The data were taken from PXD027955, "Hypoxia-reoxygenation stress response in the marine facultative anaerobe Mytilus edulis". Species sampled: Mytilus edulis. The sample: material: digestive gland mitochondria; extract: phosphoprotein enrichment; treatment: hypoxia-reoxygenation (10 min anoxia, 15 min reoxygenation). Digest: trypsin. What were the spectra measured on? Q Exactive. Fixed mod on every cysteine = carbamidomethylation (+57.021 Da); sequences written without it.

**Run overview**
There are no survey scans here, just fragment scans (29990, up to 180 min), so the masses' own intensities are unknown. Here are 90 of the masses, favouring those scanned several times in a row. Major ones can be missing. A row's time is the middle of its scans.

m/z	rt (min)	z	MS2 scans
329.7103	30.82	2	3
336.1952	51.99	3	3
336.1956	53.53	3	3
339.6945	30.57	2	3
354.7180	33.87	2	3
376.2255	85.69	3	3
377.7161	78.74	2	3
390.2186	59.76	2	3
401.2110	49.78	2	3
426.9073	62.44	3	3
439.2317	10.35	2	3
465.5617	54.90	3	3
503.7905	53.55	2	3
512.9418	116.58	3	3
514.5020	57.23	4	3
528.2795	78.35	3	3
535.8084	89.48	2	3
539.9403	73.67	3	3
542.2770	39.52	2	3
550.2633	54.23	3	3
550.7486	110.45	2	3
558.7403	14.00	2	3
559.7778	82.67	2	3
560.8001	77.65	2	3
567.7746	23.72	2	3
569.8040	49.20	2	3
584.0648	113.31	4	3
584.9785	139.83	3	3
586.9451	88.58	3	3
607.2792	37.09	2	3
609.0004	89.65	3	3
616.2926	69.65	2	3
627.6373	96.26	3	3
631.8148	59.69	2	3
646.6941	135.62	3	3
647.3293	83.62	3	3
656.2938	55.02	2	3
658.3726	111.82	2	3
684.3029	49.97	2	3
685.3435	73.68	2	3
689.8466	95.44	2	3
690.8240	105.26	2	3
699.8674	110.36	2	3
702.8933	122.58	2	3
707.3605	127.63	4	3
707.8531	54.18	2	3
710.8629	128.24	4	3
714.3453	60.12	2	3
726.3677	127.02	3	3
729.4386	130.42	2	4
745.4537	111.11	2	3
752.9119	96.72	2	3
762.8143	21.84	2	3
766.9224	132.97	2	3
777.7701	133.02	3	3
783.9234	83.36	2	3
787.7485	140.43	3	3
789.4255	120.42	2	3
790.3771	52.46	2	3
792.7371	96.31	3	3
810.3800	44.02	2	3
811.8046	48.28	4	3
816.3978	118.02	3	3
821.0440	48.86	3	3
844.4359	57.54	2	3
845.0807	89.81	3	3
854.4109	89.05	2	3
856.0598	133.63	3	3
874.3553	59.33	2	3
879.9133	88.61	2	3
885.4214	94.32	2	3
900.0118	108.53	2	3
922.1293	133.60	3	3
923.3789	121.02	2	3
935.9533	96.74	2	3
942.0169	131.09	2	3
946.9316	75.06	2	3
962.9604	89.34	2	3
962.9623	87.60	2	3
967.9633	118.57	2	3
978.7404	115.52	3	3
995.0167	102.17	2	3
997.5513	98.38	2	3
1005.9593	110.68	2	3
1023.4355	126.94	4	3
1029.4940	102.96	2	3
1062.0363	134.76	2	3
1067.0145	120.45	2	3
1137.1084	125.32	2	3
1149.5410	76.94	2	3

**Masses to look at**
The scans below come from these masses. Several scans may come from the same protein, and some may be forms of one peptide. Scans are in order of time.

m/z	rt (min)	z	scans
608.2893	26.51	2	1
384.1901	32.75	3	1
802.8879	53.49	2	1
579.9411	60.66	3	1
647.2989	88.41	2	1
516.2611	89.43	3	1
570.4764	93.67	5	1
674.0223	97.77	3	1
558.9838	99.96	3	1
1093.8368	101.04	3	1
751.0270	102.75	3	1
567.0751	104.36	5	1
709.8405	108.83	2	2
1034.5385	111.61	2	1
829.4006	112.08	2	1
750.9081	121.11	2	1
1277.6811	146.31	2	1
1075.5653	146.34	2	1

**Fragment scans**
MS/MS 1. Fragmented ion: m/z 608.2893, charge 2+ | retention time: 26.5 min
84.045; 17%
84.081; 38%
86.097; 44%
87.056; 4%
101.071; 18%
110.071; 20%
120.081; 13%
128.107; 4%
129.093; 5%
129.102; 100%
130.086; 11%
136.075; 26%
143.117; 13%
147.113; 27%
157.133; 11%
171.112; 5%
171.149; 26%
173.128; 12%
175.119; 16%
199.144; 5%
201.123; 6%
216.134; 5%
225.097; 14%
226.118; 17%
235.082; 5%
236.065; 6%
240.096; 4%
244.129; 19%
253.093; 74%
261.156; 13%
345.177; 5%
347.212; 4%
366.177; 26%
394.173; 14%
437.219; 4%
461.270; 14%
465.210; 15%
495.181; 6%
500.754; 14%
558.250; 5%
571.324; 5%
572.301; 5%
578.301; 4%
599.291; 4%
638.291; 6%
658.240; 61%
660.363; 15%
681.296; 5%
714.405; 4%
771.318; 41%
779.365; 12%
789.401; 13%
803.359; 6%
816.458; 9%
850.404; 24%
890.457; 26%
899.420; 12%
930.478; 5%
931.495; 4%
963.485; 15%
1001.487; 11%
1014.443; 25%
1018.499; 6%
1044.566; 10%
Best candidate: DHLASNIACSK (fairly high)
Peak assignments:
| m/z | ion |
|---|---|
| 84.08 | imm. K-NH3 |
| 86.10 | imm. L/I |
| 87.06 | imm. N |
| 110.07 | imm. H |
| 129.10 | y1-H2O+ |
| 130.09 | y1-NH3+ |
| 147.11 | y1+ |
| 216.13 | y2-H2O+ |
| 225.10 | a2+ |
| 235.08 | b2-H2O+ |
| 253.09 | b2+ |
| 366.18 | b3+ |
| 394.17 | y3+ |
| 437.22 | b4+ |
| 465.21 | y4+ |
| 578.30 | y5+ |
| 599.29 | precursor-H2O++ |
| 638.29 | b6+ |
| 779.37 | y7+ |
| 850.40 | y8+ |
| 963.49 | y9+ |

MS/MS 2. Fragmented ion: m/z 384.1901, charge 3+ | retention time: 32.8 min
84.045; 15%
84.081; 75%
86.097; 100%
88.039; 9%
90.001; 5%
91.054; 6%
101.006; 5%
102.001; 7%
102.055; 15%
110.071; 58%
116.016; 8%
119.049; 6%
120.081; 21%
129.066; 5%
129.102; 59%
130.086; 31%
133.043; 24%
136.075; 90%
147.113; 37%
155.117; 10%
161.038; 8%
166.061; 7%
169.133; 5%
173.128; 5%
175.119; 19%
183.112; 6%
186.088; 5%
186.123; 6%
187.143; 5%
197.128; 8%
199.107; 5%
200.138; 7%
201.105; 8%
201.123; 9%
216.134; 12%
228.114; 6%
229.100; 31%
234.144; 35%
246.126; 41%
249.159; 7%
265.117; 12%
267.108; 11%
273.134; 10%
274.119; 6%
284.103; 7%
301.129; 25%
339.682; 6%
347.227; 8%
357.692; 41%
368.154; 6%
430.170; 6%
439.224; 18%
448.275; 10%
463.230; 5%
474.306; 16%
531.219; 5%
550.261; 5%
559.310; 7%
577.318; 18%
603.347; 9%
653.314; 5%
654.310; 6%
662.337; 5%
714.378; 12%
Best candidate: CLYHETLSK (high)
Peak assignments:
| m/z | ion |
|---|---|
| 84.05 | imm. E-H2O |
| 84.08 | imm. K-NH3 |
| 86.10 | imm. L/I |
| 102.06 | imm. E |
| 110.07 | imm. H |
| 129.10 | y1-H2O+ |
| 130.09 | y1-NH3+ |
| 133.04 | a1+ |
| 136.08 | imm. Y |
| 147.11 | y1+ |
| 173.13 | LS-CO internal |
| 183.11 | LS-H2O internal |
| 201.12 | LS internal |
| 216.13 | y2-H2O+ |
| 234.14 | y2+ |
| 246.13 | a2+ |
| 267.11 | HE internal |
| 273.13 | YH-CO internal |
| 274.12 | b2+ |
| 301.13 | YH internal |
| 347.23 | y3+ |
| 357.69 | y6++ |
| 368.15 | HET internal |
| 430.17 | YHE internal |
| 439.22 | y7++ |
| 448.28 | y4+ |
| 531.22 | YHET internal |
| 559.31 | y5-H2O+ |
| 577.32 | y5+ |
| 714.38 | y6+ |

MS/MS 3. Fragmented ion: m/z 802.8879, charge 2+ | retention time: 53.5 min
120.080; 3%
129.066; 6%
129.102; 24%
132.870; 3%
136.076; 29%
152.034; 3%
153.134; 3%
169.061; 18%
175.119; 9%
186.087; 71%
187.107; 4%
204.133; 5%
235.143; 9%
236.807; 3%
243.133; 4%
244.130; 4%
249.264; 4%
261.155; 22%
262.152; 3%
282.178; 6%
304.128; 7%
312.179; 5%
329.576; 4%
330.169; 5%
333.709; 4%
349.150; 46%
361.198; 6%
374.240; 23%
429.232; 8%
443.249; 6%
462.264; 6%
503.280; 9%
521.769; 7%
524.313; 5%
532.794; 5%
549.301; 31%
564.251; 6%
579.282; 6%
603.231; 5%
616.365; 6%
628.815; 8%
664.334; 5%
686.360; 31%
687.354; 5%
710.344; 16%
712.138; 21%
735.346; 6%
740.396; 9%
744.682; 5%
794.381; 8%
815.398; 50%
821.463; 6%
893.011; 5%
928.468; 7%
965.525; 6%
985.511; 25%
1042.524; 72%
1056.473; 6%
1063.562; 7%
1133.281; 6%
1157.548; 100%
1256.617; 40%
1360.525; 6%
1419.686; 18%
Best candidate: GQYVN(+0.98)GGIEHSVTSR (high)
Peak assignments:
| m/z | ion |
|---|---|
| 136.08 | imm. Y |
| 169.06 | b2-NH3+ |
| 175.12 | y1+ |
| 186.09 | b2+ |
| 187.11 | SV internal |
| 243.13 | IE internal |
| 262.15 | y2+ |
| 349.15 | b3+ |
| 462.26 | y4+ |
| 521.77 | y10++ |
| 549.30 | y5+ |
| 579.28 | y11++ |
| 603.23 | b6-NH3+ |
| 628.82 | y12++ |
| 686.36 | y6+ |
| 710.34 | y13++ |
| 794.38 | precursor-NH3++ |
| 815.40 | y7+ |
| 928.47 | y8+ |
| 985.51 | y9+ |
| 1042.52 | y10+ |
| 1056.47 | b10+ |
| 1157.55 | y11+ |
| 1256.62 | y12+ |
| 1419.69 | y13+ |

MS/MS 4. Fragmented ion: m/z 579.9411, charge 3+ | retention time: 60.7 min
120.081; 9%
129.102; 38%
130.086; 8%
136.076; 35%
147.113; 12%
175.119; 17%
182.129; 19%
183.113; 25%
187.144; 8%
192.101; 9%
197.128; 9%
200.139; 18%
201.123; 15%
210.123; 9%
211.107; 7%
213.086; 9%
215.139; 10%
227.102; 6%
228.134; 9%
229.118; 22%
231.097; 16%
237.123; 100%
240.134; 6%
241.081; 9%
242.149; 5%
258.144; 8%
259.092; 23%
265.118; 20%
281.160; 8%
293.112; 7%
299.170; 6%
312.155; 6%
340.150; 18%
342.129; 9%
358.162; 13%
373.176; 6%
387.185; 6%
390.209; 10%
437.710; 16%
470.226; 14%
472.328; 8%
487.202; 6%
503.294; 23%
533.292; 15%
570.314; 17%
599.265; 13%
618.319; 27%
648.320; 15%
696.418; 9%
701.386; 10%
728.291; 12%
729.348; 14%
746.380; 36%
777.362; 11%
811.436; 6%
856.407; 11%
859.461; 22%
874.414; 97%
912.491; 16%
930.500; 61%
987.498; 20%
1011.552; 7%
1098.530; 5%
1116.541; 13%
Best candidate: TYEEVELPEDKEEK (high)
Peak assignments:
| m/z | ion |
|---|---|
| 129.10 | y1-H2O+ |
| 130.09 | y1-NH3+ |
| 136.08 | imm. Y |
| 147.11 | y1+ |
| 237.12 | a2+ |
| 258.14 | y2-H2O+ |
| 265.12 | b2+ |
| 340.15 | EEV-H2O internal |
| 342.13 | PED internal |
| 358.16 | EEV internal |
| 387.19 | y3-H2O+ |
| 437.71 | y7++ |
| 470.23 | PEDK internal |
| 487.20 | EEVE internal |
| 533.29 | y4+ |
| 599.27 | PEDKE internal |
| 648.32 | y5+ |
| 777.36 | y6+ |
| 856.41 | y7-H2O+ |
| 874.41 | y7+ |
| 987.50 | y8+ |
| 1098.53 | y9-H2O+ |
| 1116.54 | y9+ |

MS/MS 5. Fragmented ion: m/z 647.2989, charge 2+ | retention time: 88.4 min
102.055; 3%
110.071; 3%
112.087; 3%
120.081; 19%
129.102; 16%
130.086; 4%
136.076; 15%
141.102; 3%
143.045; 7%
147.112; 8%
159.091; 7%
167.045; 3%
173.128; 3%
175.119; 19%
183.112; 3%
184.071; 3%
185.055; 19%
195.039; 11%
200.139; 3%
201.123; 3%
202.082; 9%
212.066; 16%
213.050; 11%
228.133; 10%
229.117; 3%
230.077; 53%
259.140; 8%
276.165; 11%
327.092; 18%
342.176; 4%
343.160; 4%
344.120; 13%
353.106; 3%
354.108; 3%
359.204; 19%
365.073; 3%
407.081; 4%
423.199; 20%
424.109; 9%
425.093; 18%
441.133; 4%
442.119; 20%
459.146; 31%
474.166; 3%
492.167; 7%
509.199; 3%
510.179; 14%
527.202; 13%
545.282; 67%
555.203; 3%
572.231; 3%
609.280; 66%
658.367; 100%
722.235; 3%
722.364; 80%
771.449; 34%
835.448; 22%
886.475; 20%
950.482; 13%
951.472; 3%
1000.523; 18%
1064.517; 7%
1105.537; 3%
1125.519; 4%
Best candidate: DNNDILWM(+15.99)TR (high)
Peak assignments:
| m/z | ion |
|---|---|
| 112.09 | imm. R-NH3 |
| 159.09 | imm. W |
| 175.12 | y1+ |
| 201.12 | DI-CO internal |
| 202.08 | a2+ |
| 212.07 | b2-H2O+ |
| 213.05 | b2-NH3+ |
| 229.12 | DI internal |
| 230.08 | b2+ |
| 259.14 | y2-NH3+ |
| 276.17 | y2+ |
| 327.09 | b3-NH3+ |
| 343.16 | NDI internal |
| 344.12 | b3+ |
| 359.20 | y3-CH4SO+ |
| 423.20 | y3+ |
| 441.13 | b4-H2O+ |
| 442.12 | b4-NH3+ |
| 459.15 | b4+ |
| 545.28 | y4-CH4SO+ |
| 555.20 | b5-NH3+ |
| 572.23 | b5+ |
| 609.28 | y4+ |
| 658.37 | y5-CH4SO+ |
| 722.36 | y5+ |
| 771.45 | y6-CH4SO+ |
| 835.45 | y6+ |
| 886.48 | y7-CH4SO+ |
| 950.48 | y7+ |
| 1000.52 | y8-CH4SO+ |
| 1064.52 | y8+ |

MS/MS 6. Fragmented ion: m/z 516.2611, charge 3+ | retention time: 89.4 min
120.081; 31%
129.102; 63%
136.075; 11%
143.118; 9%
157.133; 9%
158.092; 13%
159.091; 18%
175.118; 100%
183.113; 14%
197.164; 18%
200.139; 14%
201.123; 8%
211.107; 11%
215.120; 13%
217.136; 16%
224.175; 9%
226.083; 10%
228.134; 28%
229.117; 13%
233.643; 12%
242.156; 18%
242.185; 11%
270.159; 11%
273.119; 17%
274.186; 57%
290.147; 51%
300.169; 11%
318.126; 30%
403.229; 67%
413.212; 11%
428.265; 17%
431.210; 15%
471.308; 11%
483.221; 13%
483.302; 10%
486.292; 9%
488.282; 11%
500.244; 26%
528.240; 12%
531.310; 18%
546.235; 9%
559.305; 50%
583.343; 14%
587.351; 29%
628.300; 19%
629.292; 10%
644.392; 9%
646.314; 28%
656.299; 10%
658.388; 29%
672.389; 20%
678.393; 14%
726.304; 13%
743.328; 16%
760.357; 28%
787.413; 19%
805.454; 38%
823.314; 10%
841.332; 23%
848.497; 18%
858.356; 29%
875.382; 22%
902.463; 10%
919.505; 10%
Best candidate: KIWMLDNENLDR (high)
Peak assignments:
| m/z | ion |
|---|---|
| 158.09 | y1-NH3+ |
| 159.09 | imm. W |
| 175.12 | y1+ |
| 201.12 | LD-CO internal |
| 224.18 | b2-H2O+ |
| 229.12 | LD internal |
| 242.19 | b2+ |
| 273.12 | y2-NH3+ |
| 290.15 | y2+ |
| 300.17 | IW internal |
| 318.13 | WM internal |
| 403.23 | y3+ |
| 428.27 | b3+ |
| 431.21 | IWM internal |
| 500.24 | y4-NH3+ |
| 531.31 | a4+ |
| 546.24 | WMLD internal |
| 559.31 | b4+ |
| 628.30 | y5-H2O+ |
| 629.29 | y5-NH3+ |
| 644.39 | a5+ |
| 646.31 | y5+ |
| 672.39 | b5+ |
| 743.33 | y6-NH3+ |
| 760.36 | y6+ |
| 787.41 | b6+ |
| 858.36 | y7-NH3+ |
| 875.38 | y7+ |
Likely also present: LNFAVVDVR/2 at m/z 516.80, with b2+ 228.13, y2+ 274.19, y4+ 488.28, y5+ 587.35, y6+ 658.39, y7+ 805.45

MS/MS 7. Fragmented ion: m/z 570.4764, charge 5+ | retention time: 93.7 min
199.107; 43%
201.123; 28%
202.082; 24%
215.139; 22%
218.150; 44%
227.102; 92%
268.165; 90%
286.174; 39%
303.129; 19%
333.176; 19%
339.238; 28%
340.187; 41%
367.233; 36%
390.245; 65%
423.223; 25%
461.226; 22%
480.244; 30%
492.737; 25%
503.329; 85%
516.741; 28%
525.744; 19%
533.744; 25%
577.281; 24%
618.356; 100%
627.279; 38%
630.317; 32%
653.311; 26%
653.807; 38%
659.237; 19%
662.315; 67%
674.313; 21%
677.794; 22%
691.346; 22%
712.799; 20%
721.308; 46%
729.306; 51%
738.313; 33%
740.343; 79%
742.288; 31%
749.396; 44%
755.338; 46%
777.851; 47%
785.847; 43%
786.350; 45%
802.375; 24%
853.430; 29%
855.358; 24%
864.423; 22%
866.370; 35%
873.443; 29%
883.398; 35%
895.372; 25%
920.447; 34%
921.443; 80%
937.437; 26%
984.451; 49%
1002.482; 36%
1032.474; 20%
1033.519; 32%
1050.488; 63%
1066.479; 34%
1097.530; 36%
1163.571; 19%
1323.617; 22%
Best candidate: ISNTLM(+15.99)HVFHSDGDLIEGDMDLSKR picked at isotope +2 (fairly high)
Peak assignments:
| m/z | ion |
|---|---|
| 201.12 | b2+ |
| 303.13 | SNT internal |
| 390.25 | y3+ |
| 461.23 | y8++ |
| 503.33 | y4+ |
| 516.74 | y9-H2O++ |
| 525.74 | y9++ |
| 618.36 | y5+ |
| 630.32 | y11-NH3++ |
| 749.40 | y6+ |
| 785.85 | b14++ |
| 786.35 | b14++ M+1 |
| 864.42 | y7+ |
| 921.44 | y8+ |
| 1032.47 | y9-H2O+ |
| 1050.49 | y9+ |
| 1163.57 | y10+ |
| 1323.62 | y23++ |

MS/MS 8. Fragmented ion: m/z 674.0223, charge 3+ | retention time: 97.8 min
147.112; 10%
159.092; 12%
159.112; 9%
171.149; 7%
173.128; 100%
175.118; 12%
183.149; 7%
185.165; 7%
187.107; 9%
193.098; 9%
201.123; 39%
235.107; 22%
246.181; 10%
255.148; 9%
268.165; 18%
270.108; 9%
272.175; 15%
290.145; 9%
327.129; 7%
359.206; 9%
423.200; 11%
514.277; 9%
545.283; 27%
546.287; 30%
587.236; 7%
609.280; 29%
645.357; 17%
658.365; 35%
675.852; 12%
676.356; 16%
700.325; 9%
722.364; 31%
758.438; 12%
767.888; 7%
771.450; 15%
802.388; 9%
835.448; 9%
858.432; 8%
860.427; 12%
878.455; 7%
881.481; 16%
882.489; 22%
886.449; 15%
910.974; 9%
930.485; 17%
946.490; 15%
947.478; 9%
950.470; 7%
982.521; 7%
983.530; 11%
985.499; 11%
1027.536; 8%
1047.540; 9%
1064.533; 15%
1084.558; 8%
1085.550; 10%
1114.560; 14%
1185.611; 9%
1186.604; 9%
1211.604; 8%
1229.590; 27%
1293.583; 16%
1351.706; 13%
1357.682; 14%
Against scan 5, the neutral mass is about 726.46 Da heavier. The peaks in common include that scan's y1+, y3+, y4+, y5+, y6+ and y7+. Shifted by that mass: scan 5's b4+ to 1185.61 (b11+ here).
Best candidate: TVVSVLKDNNDILWM(+15.99)TR (high)
Peak assignments:
| m/z | ion |
|---|---|
| 159.09 | imm. W |
| 173.13 | a2+ |
| 175.12 | y1+ |
| 201.12 | b2+ |
| 359.21 | y3-CH4SO+ |
| 423.20 | y3+ |
| 545.28 | y4-CH4SO+ |
| 609.28 | y4+ |
| 658.37 | y5-CH4SO+ |
| 722.36 | y5+ |
| 767.89 | y12++ |
| 771.45 | y6-CH4SO+ |
| 835.45 | y6+ |
| 950.47 | y7+ |
| 1114.56 | y9-CH4SO+ |
| 1185.61 | b11+ |
| 1229.59 | y10-CH4SO+ |
| 1293.58 | y10+ |
| 1357.68 | y11-CH4SO+ |

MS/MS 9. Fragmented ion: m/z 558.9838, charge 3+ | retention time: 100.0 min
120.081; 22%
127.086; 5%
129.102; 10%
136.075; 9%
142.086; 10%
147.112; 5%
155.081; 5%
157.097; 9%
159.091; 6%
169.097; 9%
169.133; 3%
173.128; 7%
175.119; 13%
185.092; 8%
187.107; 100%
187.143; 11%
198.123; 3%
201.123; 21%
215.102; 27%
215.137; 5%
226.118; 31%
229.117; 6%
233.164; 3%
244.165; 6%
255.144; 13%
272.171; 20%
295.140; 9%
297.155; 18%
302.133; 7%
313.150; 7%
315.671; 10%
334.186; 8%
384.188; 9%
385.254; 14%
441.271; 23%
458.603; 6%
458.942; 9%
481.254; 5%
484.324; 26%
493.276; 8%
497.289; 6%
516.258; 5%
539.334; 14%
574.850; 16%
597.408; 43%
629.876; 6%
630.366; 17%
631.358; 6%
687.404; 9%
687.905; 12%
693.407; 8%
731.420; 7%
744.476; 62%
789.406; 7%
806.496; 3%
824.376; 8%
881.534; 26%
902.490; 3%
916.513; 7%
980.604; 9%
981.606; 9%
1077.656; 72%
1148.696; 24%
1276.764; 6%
Best candidate: DVSPQAPVHFLVIPR (high)
Peak assignments:
| m/z | ion |
|---|---|
| 120.08 | imm. F |
| 157.10 | SP-CO internal |
| 169.10 | AP internal |
| 175.12 | y1+ |
| 185.09 | SP internal |
| 187.11 | a2+ |
| 198.12 | PQ-CO internal |
| 215.10 | b2+ |
| 226.12 | PQ internal |
| 255.14 | y2-NH3+ |
| 272.17 | y2+ |
| 295.14 | SPQ-H2O internal |
| 297.16 | PQA internal |
| 302.13 | b3+ |
| 313.15 | SPQ internal |
| 334.19 | PVH internal |
| 384.19 | SPQA internal |
| 385.25 | y3+ |
| 441.27 | y7++ |
| 458.60 | y12+++ |
| 458.94 | y12+++ M+1 |
| 481.25 | PVHF internal |
| 484.32 | y4+ |
| 493.28 | PQAPV internal |
| 497.29 | VHFL internal |
| 539.33 | y9++ |
| 574.85 | y10++ |
| 597.41 | y5+ |
| 630.37 | y11-NH3++ |
| 687.40 | y12++ |
| 687.91 | y12++ M+1 |
| 693.41 | PVHFLV internal |
| 744.48 | y6+ |
| 881.53 | y7+ |
| 980.60 | y8+ |
| 981.61 | y8+ M+1 |
| 1077.66 | y9+ |
| 1148.70 | y10+ |

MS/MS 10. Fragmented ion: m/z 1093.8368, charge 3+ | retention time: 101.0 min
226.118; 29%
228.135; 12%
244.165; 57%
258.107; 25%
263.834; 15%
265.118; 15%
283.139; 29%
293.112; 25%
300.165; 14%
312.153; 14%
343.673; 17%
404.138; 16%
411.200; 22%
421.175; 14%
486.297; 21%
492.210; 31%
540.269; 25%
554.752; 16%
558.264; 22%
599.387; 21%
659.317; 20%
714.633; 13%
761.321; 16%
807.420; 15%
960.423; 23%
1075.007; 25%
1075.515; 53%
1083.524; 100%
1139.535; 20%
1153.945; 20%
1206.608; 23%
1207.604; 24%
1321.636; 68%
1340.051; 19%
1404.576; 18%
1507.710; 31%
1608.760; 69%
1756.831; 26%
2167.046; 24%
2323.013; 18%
Best candidate: FSQEYESIEPGQQFTWDNSNYEINKPK picked at isotope +1 (fairly high)
Peak assignments:
| m/z | ion |
|---|---|
| 228.14 | IN internal |
| 244.17 | y2+ |
| 258.11 | QE internal |
| 265.12 | EY-CO internal |
| 283.14 | PGQ internal |
| 293.11 | EY internal |
| 411.20 | PGQQ internal |
| 492.21 | b4+ |
| 558.26 | PGQQF internal |
| 599.39 | y5+ |
| 659.32 | PGQQFT internal |
| 1075.01 | y18-NH3++ |
| 1075.52 | y18-NH3++ M+1 |
| 1206.61 | y10+ |
| 1207.60 | y10+ M+1 |
| 1321.64 | y11+ |
| 1507.71 | y12+ |
| 1608.76 | y13+ |

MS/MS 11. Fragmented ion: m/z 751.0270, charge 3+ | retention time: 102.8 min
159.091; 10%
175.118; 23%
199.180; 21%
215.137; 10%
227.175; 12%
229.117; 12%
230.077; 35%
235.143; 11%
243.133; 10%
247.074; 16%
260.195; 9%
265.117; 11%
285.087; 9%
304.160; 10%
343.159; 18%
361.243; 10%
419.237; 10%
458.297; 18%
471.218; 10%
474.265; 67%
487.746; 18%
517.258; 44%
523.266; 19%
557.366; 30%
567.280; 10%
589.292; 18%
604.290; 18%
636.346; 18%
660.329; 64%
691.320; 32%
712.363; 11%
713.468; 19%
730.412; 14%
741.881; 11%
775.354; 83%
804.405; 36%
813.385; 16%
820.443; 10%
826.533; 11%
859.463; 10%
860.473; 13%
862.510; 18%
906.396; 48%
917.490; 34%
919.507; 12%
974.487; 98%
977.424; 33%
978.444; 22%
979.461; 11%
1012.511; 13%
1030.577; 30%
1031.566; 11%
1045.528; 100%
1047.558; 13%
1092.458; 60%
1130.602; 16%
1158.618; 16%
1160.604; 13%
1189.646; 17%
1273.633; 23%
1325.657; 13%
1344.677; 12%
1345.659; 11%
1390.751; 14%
Best candidate: YVRPLTEDAIDAMDADGIER picked at isotope +1 (high)
Peak assignments:
| m/z | ion |
|---|---|
| 175.12 | y1+ |
| 215.14 | LT internal |
| 229.12 | ID internal |
| 235.14 | a2+ |
| 243.13 | IE internal |
| 247.07 | MD internal |
| 304.16 | y2+ |
| 419.24 | b3+ |
| 474.27 | y4+ |
| 487.75 | b8++ |
| 523.27 | b9++ |
| 589.29 | y5+ |
| 660.33 | y6+ |
| 775.35 | y7+ |
| 859.46 | b7+ |
| 860.47 | b7+ M+1 |
| 906.40 | y8+ |
| 974.49 | b8+ |
| 977.42 | y9+ |
| 1045.53 | b9+ |
| 1092.46 | y10+ |
| 1158.62 | b10+ |
| 1273.63 | b11+ |
| 1344.68 | b12+ |

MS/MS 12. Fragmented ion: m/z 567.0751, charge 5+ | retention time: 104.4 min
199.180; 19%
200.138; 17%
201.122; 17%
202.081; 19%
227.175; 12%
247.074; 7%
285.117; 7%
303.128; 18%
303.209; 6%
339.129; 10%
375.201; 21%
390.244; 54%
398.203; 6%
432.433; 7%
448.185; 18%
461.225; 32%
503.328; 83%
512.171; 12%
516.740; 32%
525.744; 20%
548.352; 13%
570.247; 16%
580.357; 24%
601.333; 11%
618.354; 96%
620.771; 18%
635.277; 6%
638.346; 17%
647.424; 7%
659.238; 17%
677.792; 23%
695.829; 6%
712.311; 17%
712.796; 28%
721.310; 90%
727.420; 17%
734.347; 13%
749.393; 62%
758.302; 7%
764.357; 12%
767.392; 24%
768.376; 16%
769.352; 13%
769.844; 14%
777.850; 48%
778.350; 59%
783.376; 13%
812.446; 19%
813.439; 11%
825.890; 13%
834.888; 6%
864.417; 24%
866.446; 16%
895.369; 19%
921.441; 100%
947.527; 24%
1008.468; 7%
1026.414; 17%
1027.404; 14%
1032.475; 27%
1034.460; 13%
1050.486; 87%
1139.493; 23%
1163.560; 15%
Best candidate: ISNTLMHVFHSDGDLIEGDMDLSKR picked at isotope +1 (fairly high)
Peak assignments:
| m/z | ion |
|---|---|
| 199.18 | LI-CO internal |
| 201.12 | b2+ |
| 202.08 | SN internal |
| 227.18 | LI internal |
| 247.07 | DM internal |
| 285.12 | SNT-H2O internal |
| 303.13 | SNT internal |
| 303.21 | y2+ |
| 375.20 | y6++ |
| 390.24 | y3+ |
| 398.20 | b4-H2O+ |
| 461.23 | y8++ |
| 503.33 | y4+ |
| 516.74 | y9-H2O++ |
| 525.74 | y9++ |
| 601.33 | y5-NH3+ |
| 618.35 | y5+ |
| 749.39 | y6+ |
| 777.85 | b14++ |
| 778.35 | b14++ M+1 |
| 864.42 | y7+ |
| 921.44 | y8+ |
| 1008.47 | y18-H2O++ |
| 1032.48 | y9-H2O+ |
| 1050.49 | y9+ |
| 1163.56 | y10+ |

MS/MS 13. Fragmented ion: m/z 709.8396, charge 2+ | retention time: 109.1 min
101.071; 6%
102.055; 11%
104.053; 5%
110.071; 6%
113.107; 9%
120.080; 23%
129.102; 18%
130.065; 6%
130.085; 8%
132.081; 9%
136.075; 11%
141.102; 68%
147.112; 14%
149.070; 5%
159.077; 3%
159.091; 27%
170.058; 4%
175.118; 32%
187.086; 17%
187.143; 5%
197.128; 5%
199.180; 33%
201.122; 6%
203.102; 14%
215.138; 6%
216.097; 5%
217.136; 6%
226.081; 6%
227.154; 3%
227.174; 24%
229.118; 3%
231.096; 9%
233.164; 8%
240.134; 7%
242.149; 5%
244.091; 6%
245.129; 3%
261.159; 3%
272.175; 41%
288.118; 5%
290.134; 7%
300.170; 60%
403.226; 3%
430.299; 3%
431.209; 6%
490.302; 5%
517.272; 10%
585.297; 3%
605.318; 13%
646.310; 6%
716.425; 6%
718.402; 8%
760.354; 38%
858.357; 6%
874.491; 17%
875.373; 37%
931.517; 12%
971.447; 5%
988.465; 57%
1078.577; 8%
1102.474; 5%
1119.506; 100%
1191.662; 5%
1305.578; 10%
Compared with scan 6, the neutral mass is about 128.10 Da lighter. Shared peaks include scan 6's y1+, y3+, y5+, y6+ and y7+. Shifted by that mass: that scan's b3+ to 300.17 (b2+ here), b4+ to 431.21 (b3+ here).
Best candidate: IWMLDNENLDR (high)
Peak assignments:
| m/z | ion |
|---|---|
| 102.06 | imm. E |
| 104.05 | imm. M |
| 159.09 | imm. W |
| 175.12 | y1+ |
| 201.12 | LD-CO internal |
| 216.10 | NE-CO internal |
| 217.14 | ML-CO internal |
| 226.08 | NE-H2O internal |
| 229.12 | LD internal |
| 244.09 | NE internal |
| 245.13 | ML internal |
| 272.18 | a2+ |
| 300.17 | b2+ |
| 403.23 | y3+ |
| 431.21 | b3+ |
| 517.27 | y4+ |
| 646.31 | y5+ |
| 760.35 | y6+ |
| 858.36 | y7-NH3+ |
| 875.37 | y7+ |
| 971.45 | y8-NH3+ |
| 988.47 | y8+ |
| 1102.47 | y9-NH3+ |
| 1119.51 | y9+ |
| 1305.58 | y10+ |
Likely also present: IILFSQAANIISK/2 at m/z 709.42, with y1+ 147.11, b2+ 227.17, y7+ 716.43, y9+ 931.52, y10+ 1078.58, y11+ 1191.66

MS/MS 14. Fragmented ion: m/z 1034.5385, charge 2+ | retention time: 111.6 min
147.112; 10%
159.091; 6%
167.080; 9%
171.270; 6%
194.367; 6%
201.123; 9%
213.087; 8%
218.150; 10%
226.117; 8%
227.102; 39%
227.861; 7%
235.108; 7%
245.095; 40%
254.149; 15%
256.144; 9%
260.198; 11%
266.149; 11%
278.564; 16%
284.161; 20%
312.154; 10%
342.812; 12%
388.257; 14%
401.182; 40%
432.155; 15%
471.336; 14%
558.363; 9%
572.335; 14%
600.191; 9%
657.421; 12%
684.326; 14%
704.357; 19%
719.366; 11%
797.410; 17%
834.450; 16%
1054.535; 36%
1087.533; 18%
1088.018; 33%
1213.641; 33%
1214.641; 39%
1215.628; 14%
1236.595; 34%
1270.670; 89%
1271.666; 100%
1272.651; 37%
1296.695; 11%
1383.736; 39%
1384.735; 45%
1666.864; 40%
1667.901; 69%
Best candidate: VGPM(+15.99)PWLGPQTDAAIEGLAK picked at isotope +1 (fairly high)
Peak assignments:
| m/z | ion |
|---|---|
| 147.11 | y1+ |
| 159.09 | imm. W |
| 201.12 | y2-NH3+ |
| 218.15 | y2+ |
| 254.15 | b3+ |
| 388.26 | y4+ |
| 401.18 | b4+ |
| 684.33 | b6+ |
| 797.41 | b7+ |
| 1213.64 | y12+ |
| 1214.64 | y12+ M+1 |
| 1270.67 | y13+ |
| 1271.67 | y13+ M+1 |
| 1383.74 | y14+ |
| 1384.74 | y14+ M+1 |
| 1666.86 | y16+ |

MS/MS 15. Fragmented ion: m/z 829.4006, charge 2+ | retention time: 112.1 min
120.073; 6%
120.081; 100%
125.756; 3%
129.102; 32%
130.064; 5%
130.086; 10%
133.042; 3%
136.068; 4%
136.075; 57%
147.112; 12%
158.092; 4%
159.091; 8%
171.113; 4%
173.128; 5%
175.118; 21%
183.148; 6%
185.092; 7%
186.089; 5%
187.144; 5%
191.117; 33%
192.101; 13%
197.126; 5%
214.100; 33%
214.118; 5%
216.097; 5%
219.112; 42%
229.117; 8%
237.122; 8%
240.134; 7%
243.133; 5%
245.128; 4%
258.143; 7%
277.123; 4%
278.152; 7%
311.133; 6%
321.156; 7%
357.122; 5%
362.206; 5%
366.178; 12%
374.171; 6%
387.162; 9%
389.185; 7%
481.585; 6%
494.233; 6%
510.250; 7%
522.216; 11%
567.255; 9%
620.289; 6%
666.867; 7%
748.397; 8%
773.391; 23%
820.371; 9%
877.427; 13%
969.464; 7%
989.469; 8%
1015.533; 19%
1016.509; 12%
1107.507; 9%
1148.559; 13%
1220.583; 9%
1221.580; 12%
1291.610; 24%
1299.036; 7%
Best candidate: AFFASQQELLDEMK picked at isotope +1 (high)
Peak assignments:
| m/z | ion |
|---|---|
| 120.08 | imm. F |
| 129.10 | y1-H2O+ |
| 130.09 | y1-NH3+ |
| 147.11 | y1+ |
| 191.12 | a2+ |
| 219.11 | b2+ |
| 278.15 | y2+ |
| 366.18 | b3+ |
| 389.19 | y3-H2O+ |
| 494.23 | y8-H2O++ |
| 522.22 | y4+ |
| 748.40 | y6+ |
| 820.37 | precursor-NH3++ |
| 877.43 | y7+ |
| 1220.58 | y10+ |
| 1221.58 | y10+ M+1 |
| 1291.61 | y11+ |

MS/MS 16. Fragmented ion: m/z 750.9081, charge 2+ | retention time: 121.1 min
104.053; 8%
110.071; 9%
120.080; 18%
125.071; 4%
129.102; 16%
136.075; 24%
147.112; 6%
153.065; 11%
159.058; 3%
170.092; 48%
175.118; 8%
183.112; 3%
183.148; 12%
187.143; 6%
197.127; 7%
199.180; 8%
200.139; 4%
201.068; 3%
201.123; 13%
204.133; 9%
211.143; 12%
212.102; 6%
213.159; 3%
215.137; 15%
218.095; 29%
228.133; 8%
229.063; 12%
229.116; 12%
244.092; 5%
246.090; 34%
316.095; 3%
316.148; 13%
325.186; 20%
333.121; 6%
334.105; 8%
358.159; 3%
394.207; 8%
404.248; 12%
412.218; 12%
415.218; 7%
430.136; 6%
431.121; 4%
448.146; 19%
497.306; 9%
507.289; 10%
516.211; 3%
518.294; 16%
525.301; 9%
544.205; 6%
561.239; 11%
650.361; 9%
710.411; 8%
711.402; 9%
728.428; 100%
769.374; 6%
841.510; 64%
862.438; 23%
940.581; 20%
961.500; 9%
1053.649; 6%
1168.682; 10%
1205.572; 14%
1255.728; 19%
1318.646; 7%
Best candidate: NMSDLVLPLNSLGK (high)
Peak assignments:
| m/z | ion |
|---|---|
| 104.05 | imm. M |
| 129.10 | y1-H2O+ |
| 147.11 | y1+ |
| 183.11 | SL-H2O internal |
| 183.15 | LP-CO internal |
| 200.14 | LN-CO internal |
| 201.12 | SL internal |
| 204.13 | y2+ |
| 211.14 | LP internal |
| 213.16 | LV internal |
| 218.10 | a2+ |
| 228.13 | LN internal |
| 229.06 | b2-NH3+ |
| 229.12 | DL internal |
| 246.09 | b2+ |
| 316.10 | b3-NH3+ |
| 316.15 | SDL internal |
| 325.19 | PLN internal |
| 333.12 | b3+ |
| 334.11 | MSD internal |
| 404.25 | y4+ |
| 412.22 | PLNS internal |
| 415.22 | SDLV internal |
| 430.14 | b4-H2O+ |
| 431.12 | b4-NH3+ |
| 448.15 | b4+ |
| 518.29 | y5+ |
| 525.30 | PLNSL internal |
| 544.21 | b5-NH3+ |
| 561.24 | b5+ |
| 710.41 | y7-H2O+ |
| 711.40 | y7-NH3+ |
| 728.43 | y7+ |
| 841.51 | y8+ |
| 940.58 | y9+ |
| 1053.65 | y10+ |
| 1168.68 | y11+ |
| 1255.73 | y12+ |

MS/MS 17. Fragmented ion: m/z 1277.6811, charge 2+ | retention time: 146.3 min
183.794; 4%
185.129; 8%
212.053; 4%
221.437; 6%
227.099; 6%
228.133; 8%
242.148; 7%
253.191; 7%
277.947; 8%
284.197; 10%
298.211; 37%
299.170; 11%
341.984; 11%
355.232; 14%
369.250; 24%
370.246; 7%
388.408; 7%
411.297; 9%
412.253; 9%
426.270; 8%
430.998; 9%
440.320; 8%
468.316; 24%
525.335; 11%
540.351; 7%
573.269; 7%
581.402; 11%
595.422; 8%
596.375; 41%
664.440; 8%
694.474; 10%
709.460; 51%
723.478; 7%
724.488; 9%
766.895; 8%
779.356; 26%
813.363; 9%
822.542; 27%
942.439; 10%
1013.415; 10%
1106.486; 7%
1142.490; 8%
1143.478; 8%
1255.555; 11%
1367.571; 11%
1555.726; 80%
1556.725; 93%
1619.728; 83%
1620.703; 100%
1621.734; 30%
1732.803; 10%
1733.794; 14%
Best candidate: ALLAVQILLPGVSSSYYGDEIAM(+15.99)K (fairly high)
Peak assignments:
| m/z | ion |
|---|---|
| 185.13 | b2+ |
| 284.20 | LAV internal |
| 298.21 | b3+ |
| 299.17 | AVQ internal |
| 355.23 | QIL internal |
| 369.25 | b4+ |
| 412.25 | LAVQ internal |
| 440.32 | a5+ |
| 468.32 | b5+ |
| 596.38 | b6+ |
| 709.46 | b7+ |
| 779.36 | y7+ |
| 822.54 | b8+ |
| 1555.73 | y15-CH4SO+ |
| 1556.73 | y15-CH4SO+ M+1 |
| 1619.73 | y15+ |
| 1732.80 | y16+ |
| 1733.79 | y16+ M+1 |

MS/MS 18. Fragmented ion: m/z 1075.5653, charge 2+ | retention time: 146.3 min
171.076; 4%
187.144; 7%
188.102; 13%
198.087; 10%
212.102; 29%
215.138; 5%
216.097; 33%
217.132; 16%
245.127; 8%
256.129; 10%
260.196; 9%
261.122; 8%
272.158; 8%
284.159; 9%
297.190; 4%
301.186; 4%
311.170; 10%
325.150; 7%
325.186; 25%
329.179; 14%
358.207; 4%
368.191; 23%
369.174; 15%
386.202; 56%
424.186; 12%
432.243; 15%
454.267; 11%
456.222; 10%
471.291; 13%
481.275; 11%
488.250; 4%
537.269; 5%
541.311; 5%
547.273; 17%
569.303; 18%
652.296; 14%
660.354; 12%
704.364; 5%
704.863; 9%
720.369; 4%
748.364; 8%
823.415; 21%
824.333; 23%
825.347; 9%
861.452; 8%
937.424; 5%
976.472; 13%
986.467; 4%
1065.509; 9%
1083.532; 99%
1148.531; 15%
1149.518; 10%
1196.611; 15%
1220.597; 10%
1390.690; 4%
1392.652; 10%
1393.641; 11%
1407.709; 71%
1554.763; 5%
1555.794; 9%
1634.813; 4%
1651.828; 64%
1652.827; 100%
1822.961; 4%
Best candidate: NTLGLPFPNLPYYIDGDIK (high)
Peak assignments:
| m/z | ion |
|---|---|
| 187.14 | TL-CO internal |
| 188.10 | a2+ |
| 198.09 | b2-H2O+ |
| 212.10 | PN internal |
| 215.14 | TL internal |
| 216.10 | b2+ |
| 217.13 | PF-CO internal |
| 245.13 | PF internal |
| 260.20 | y2+ |
| 261.12 | PY internal |
| 272.16 | TLG internal |
| 301.19 | a3+ |
| 311.17 | b3-H2O+ |
| 325.19 | PNL internal |
| 329.18 | b3+ |
| 358.21 | a4+ |
| 368.19 | b4-H2O+ |
| 369.17 | b4-NH3+ |
| 386.20 | b4+ |
| 424.19 | PYY internal |
| 432.24 | y4+ |
| 456.22 | PFPN internal |
| 481.28 | b5-H2O+ |
| 488.25 | NLPY internal |
| 537.27 | LPYY internal |
| 547.27 | y5+ |
| 569.30 | PFPNL internal |
| 652.30 | PYYID internal |
| 660.35 | y6+ |
| 704.36 | y12++ |
| 748.36 | PNLPYY internal |
| 823.42 | y7+ |
| 1083.53 | y9+ |
| 1196.61 | y10+ |
| 1390.69 | y12-NH3+ |
| 1407.71 | y12+ |
| 1554.76 | y13+ |
| 1634.81 | y14-NH3+ |
| 1651.83 | y14+ |
| 1652.83 | y14+ M+1 |

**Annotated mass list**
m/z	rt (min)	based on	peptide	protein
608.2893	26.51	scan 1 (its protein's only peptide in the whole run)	DHLASNIACSK	Ferrochelatase (A0A8S3SDX5) (rests on one peptide)
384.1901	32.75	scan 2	CLYHETLSK	B30.2/SPRY domain-containing protein (A0A8S3UXC0)
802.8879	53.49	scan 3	GQYVN(+0.98)GGIEHSVTSR	PEX11B (A0A8S3R3V8)
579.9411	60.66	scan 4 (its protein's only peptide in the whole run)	TYEEVELPEDKEEK	Endonuclease/exonuclease/phosphatase domain-containing protein (A0A8S3RIH4) (rests on one peptide)
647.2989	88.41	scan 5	DNNDILWM(+15.99)TR	SLC3A1 (A0A8S3TWK2)
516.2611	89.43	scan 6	KIWMLDNENLDR	SLC3A1 (A0A8S3TWK2)
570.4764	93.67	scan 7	ISNTLM(+15.99)HVFHSDGDLIEGDMDLSKR picked at isotope +2	SLC3A1 (A0A8S3TWK2)
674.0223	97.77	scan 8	TVVSVLKDNNDILWM(+15.99)TR	SLC3A1 (A0A8S3TWK2)
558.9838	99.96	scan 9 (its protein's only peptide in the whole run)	DVSPQAPVHFLVIPR	HIT domain-containing protein (A0A8S3Q5F4) (rests on one peptide)
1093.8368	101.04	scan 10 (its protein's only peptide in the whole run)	FSQEYESIEPGQQFTWDNSNYEINKPK picked at isotope +1	PTPRD (A0A8S3RSY4) (rests on one peptide)
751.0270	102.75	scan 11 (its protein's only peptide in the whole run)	YVRPLTEDAIDAMDADGIER picked at isotope +1	Ferrochelatase (A0A8S3SDX5) (rests on one peptide)
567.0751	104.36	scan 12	ISNTLMHVFHSDGDLIEGDMDLSKR picked at isotope +1	SLC3A1 (A0A8S3TWK2)
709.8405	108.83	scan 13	IWMLDNENLDR	SLC3A1 (A0A8S3TWK2)
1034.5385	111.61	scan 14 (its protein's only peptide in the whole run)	VGPM(+15.99)PWLGPQTDAAIEGLAK picked at isotope +1	Ferrochelatase (A0A8S3SDX5) (rests on one peptide)
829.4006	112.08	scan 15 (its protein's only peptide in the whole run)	AFFASQQELLDEMK picked at isotope +1	Ferrochelatase (A0A8S3SDX5) (rests on one peptide)
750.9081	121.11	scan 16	NMSDLVLPLNSLGK	PEX11B (A0A8S3R3V8)
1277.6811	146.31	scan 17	ALLAVQILLPGVSSSYYGDEIAM(+15.99)K	SLC3A1 (A0A8S3TWK2)
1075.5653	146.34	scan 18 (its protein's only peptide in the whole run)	NTLGLPFPNLPYYIDGDIK	glutathione transferase (A0A8S3RPS8) (rests on one peptide)

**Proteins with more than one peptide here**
- Scans 1, 11, 14 and 15: 4 peptides of Ferrochelatase (MEDL_32829, A0A8S3SDX5). These scans cover residues 93-112, 234-253, 315-325 and 344-357 of its 368 residues.
- Scans 3 and 16: 2 peptides of PEX11B (MEDL_18289, A0A8S3R3V8). These scans cover residues 106-120 and 146-159 of its 191 residues.
- Scans 5, 6, 7, 8, 12, 13 and 17: 6 peptides of SLC3A1 (MEDL_48134, A0A8S3TWK2). These scans cover residues 457-468, 480-503, 595-611 and 639-663 of its 678 residues.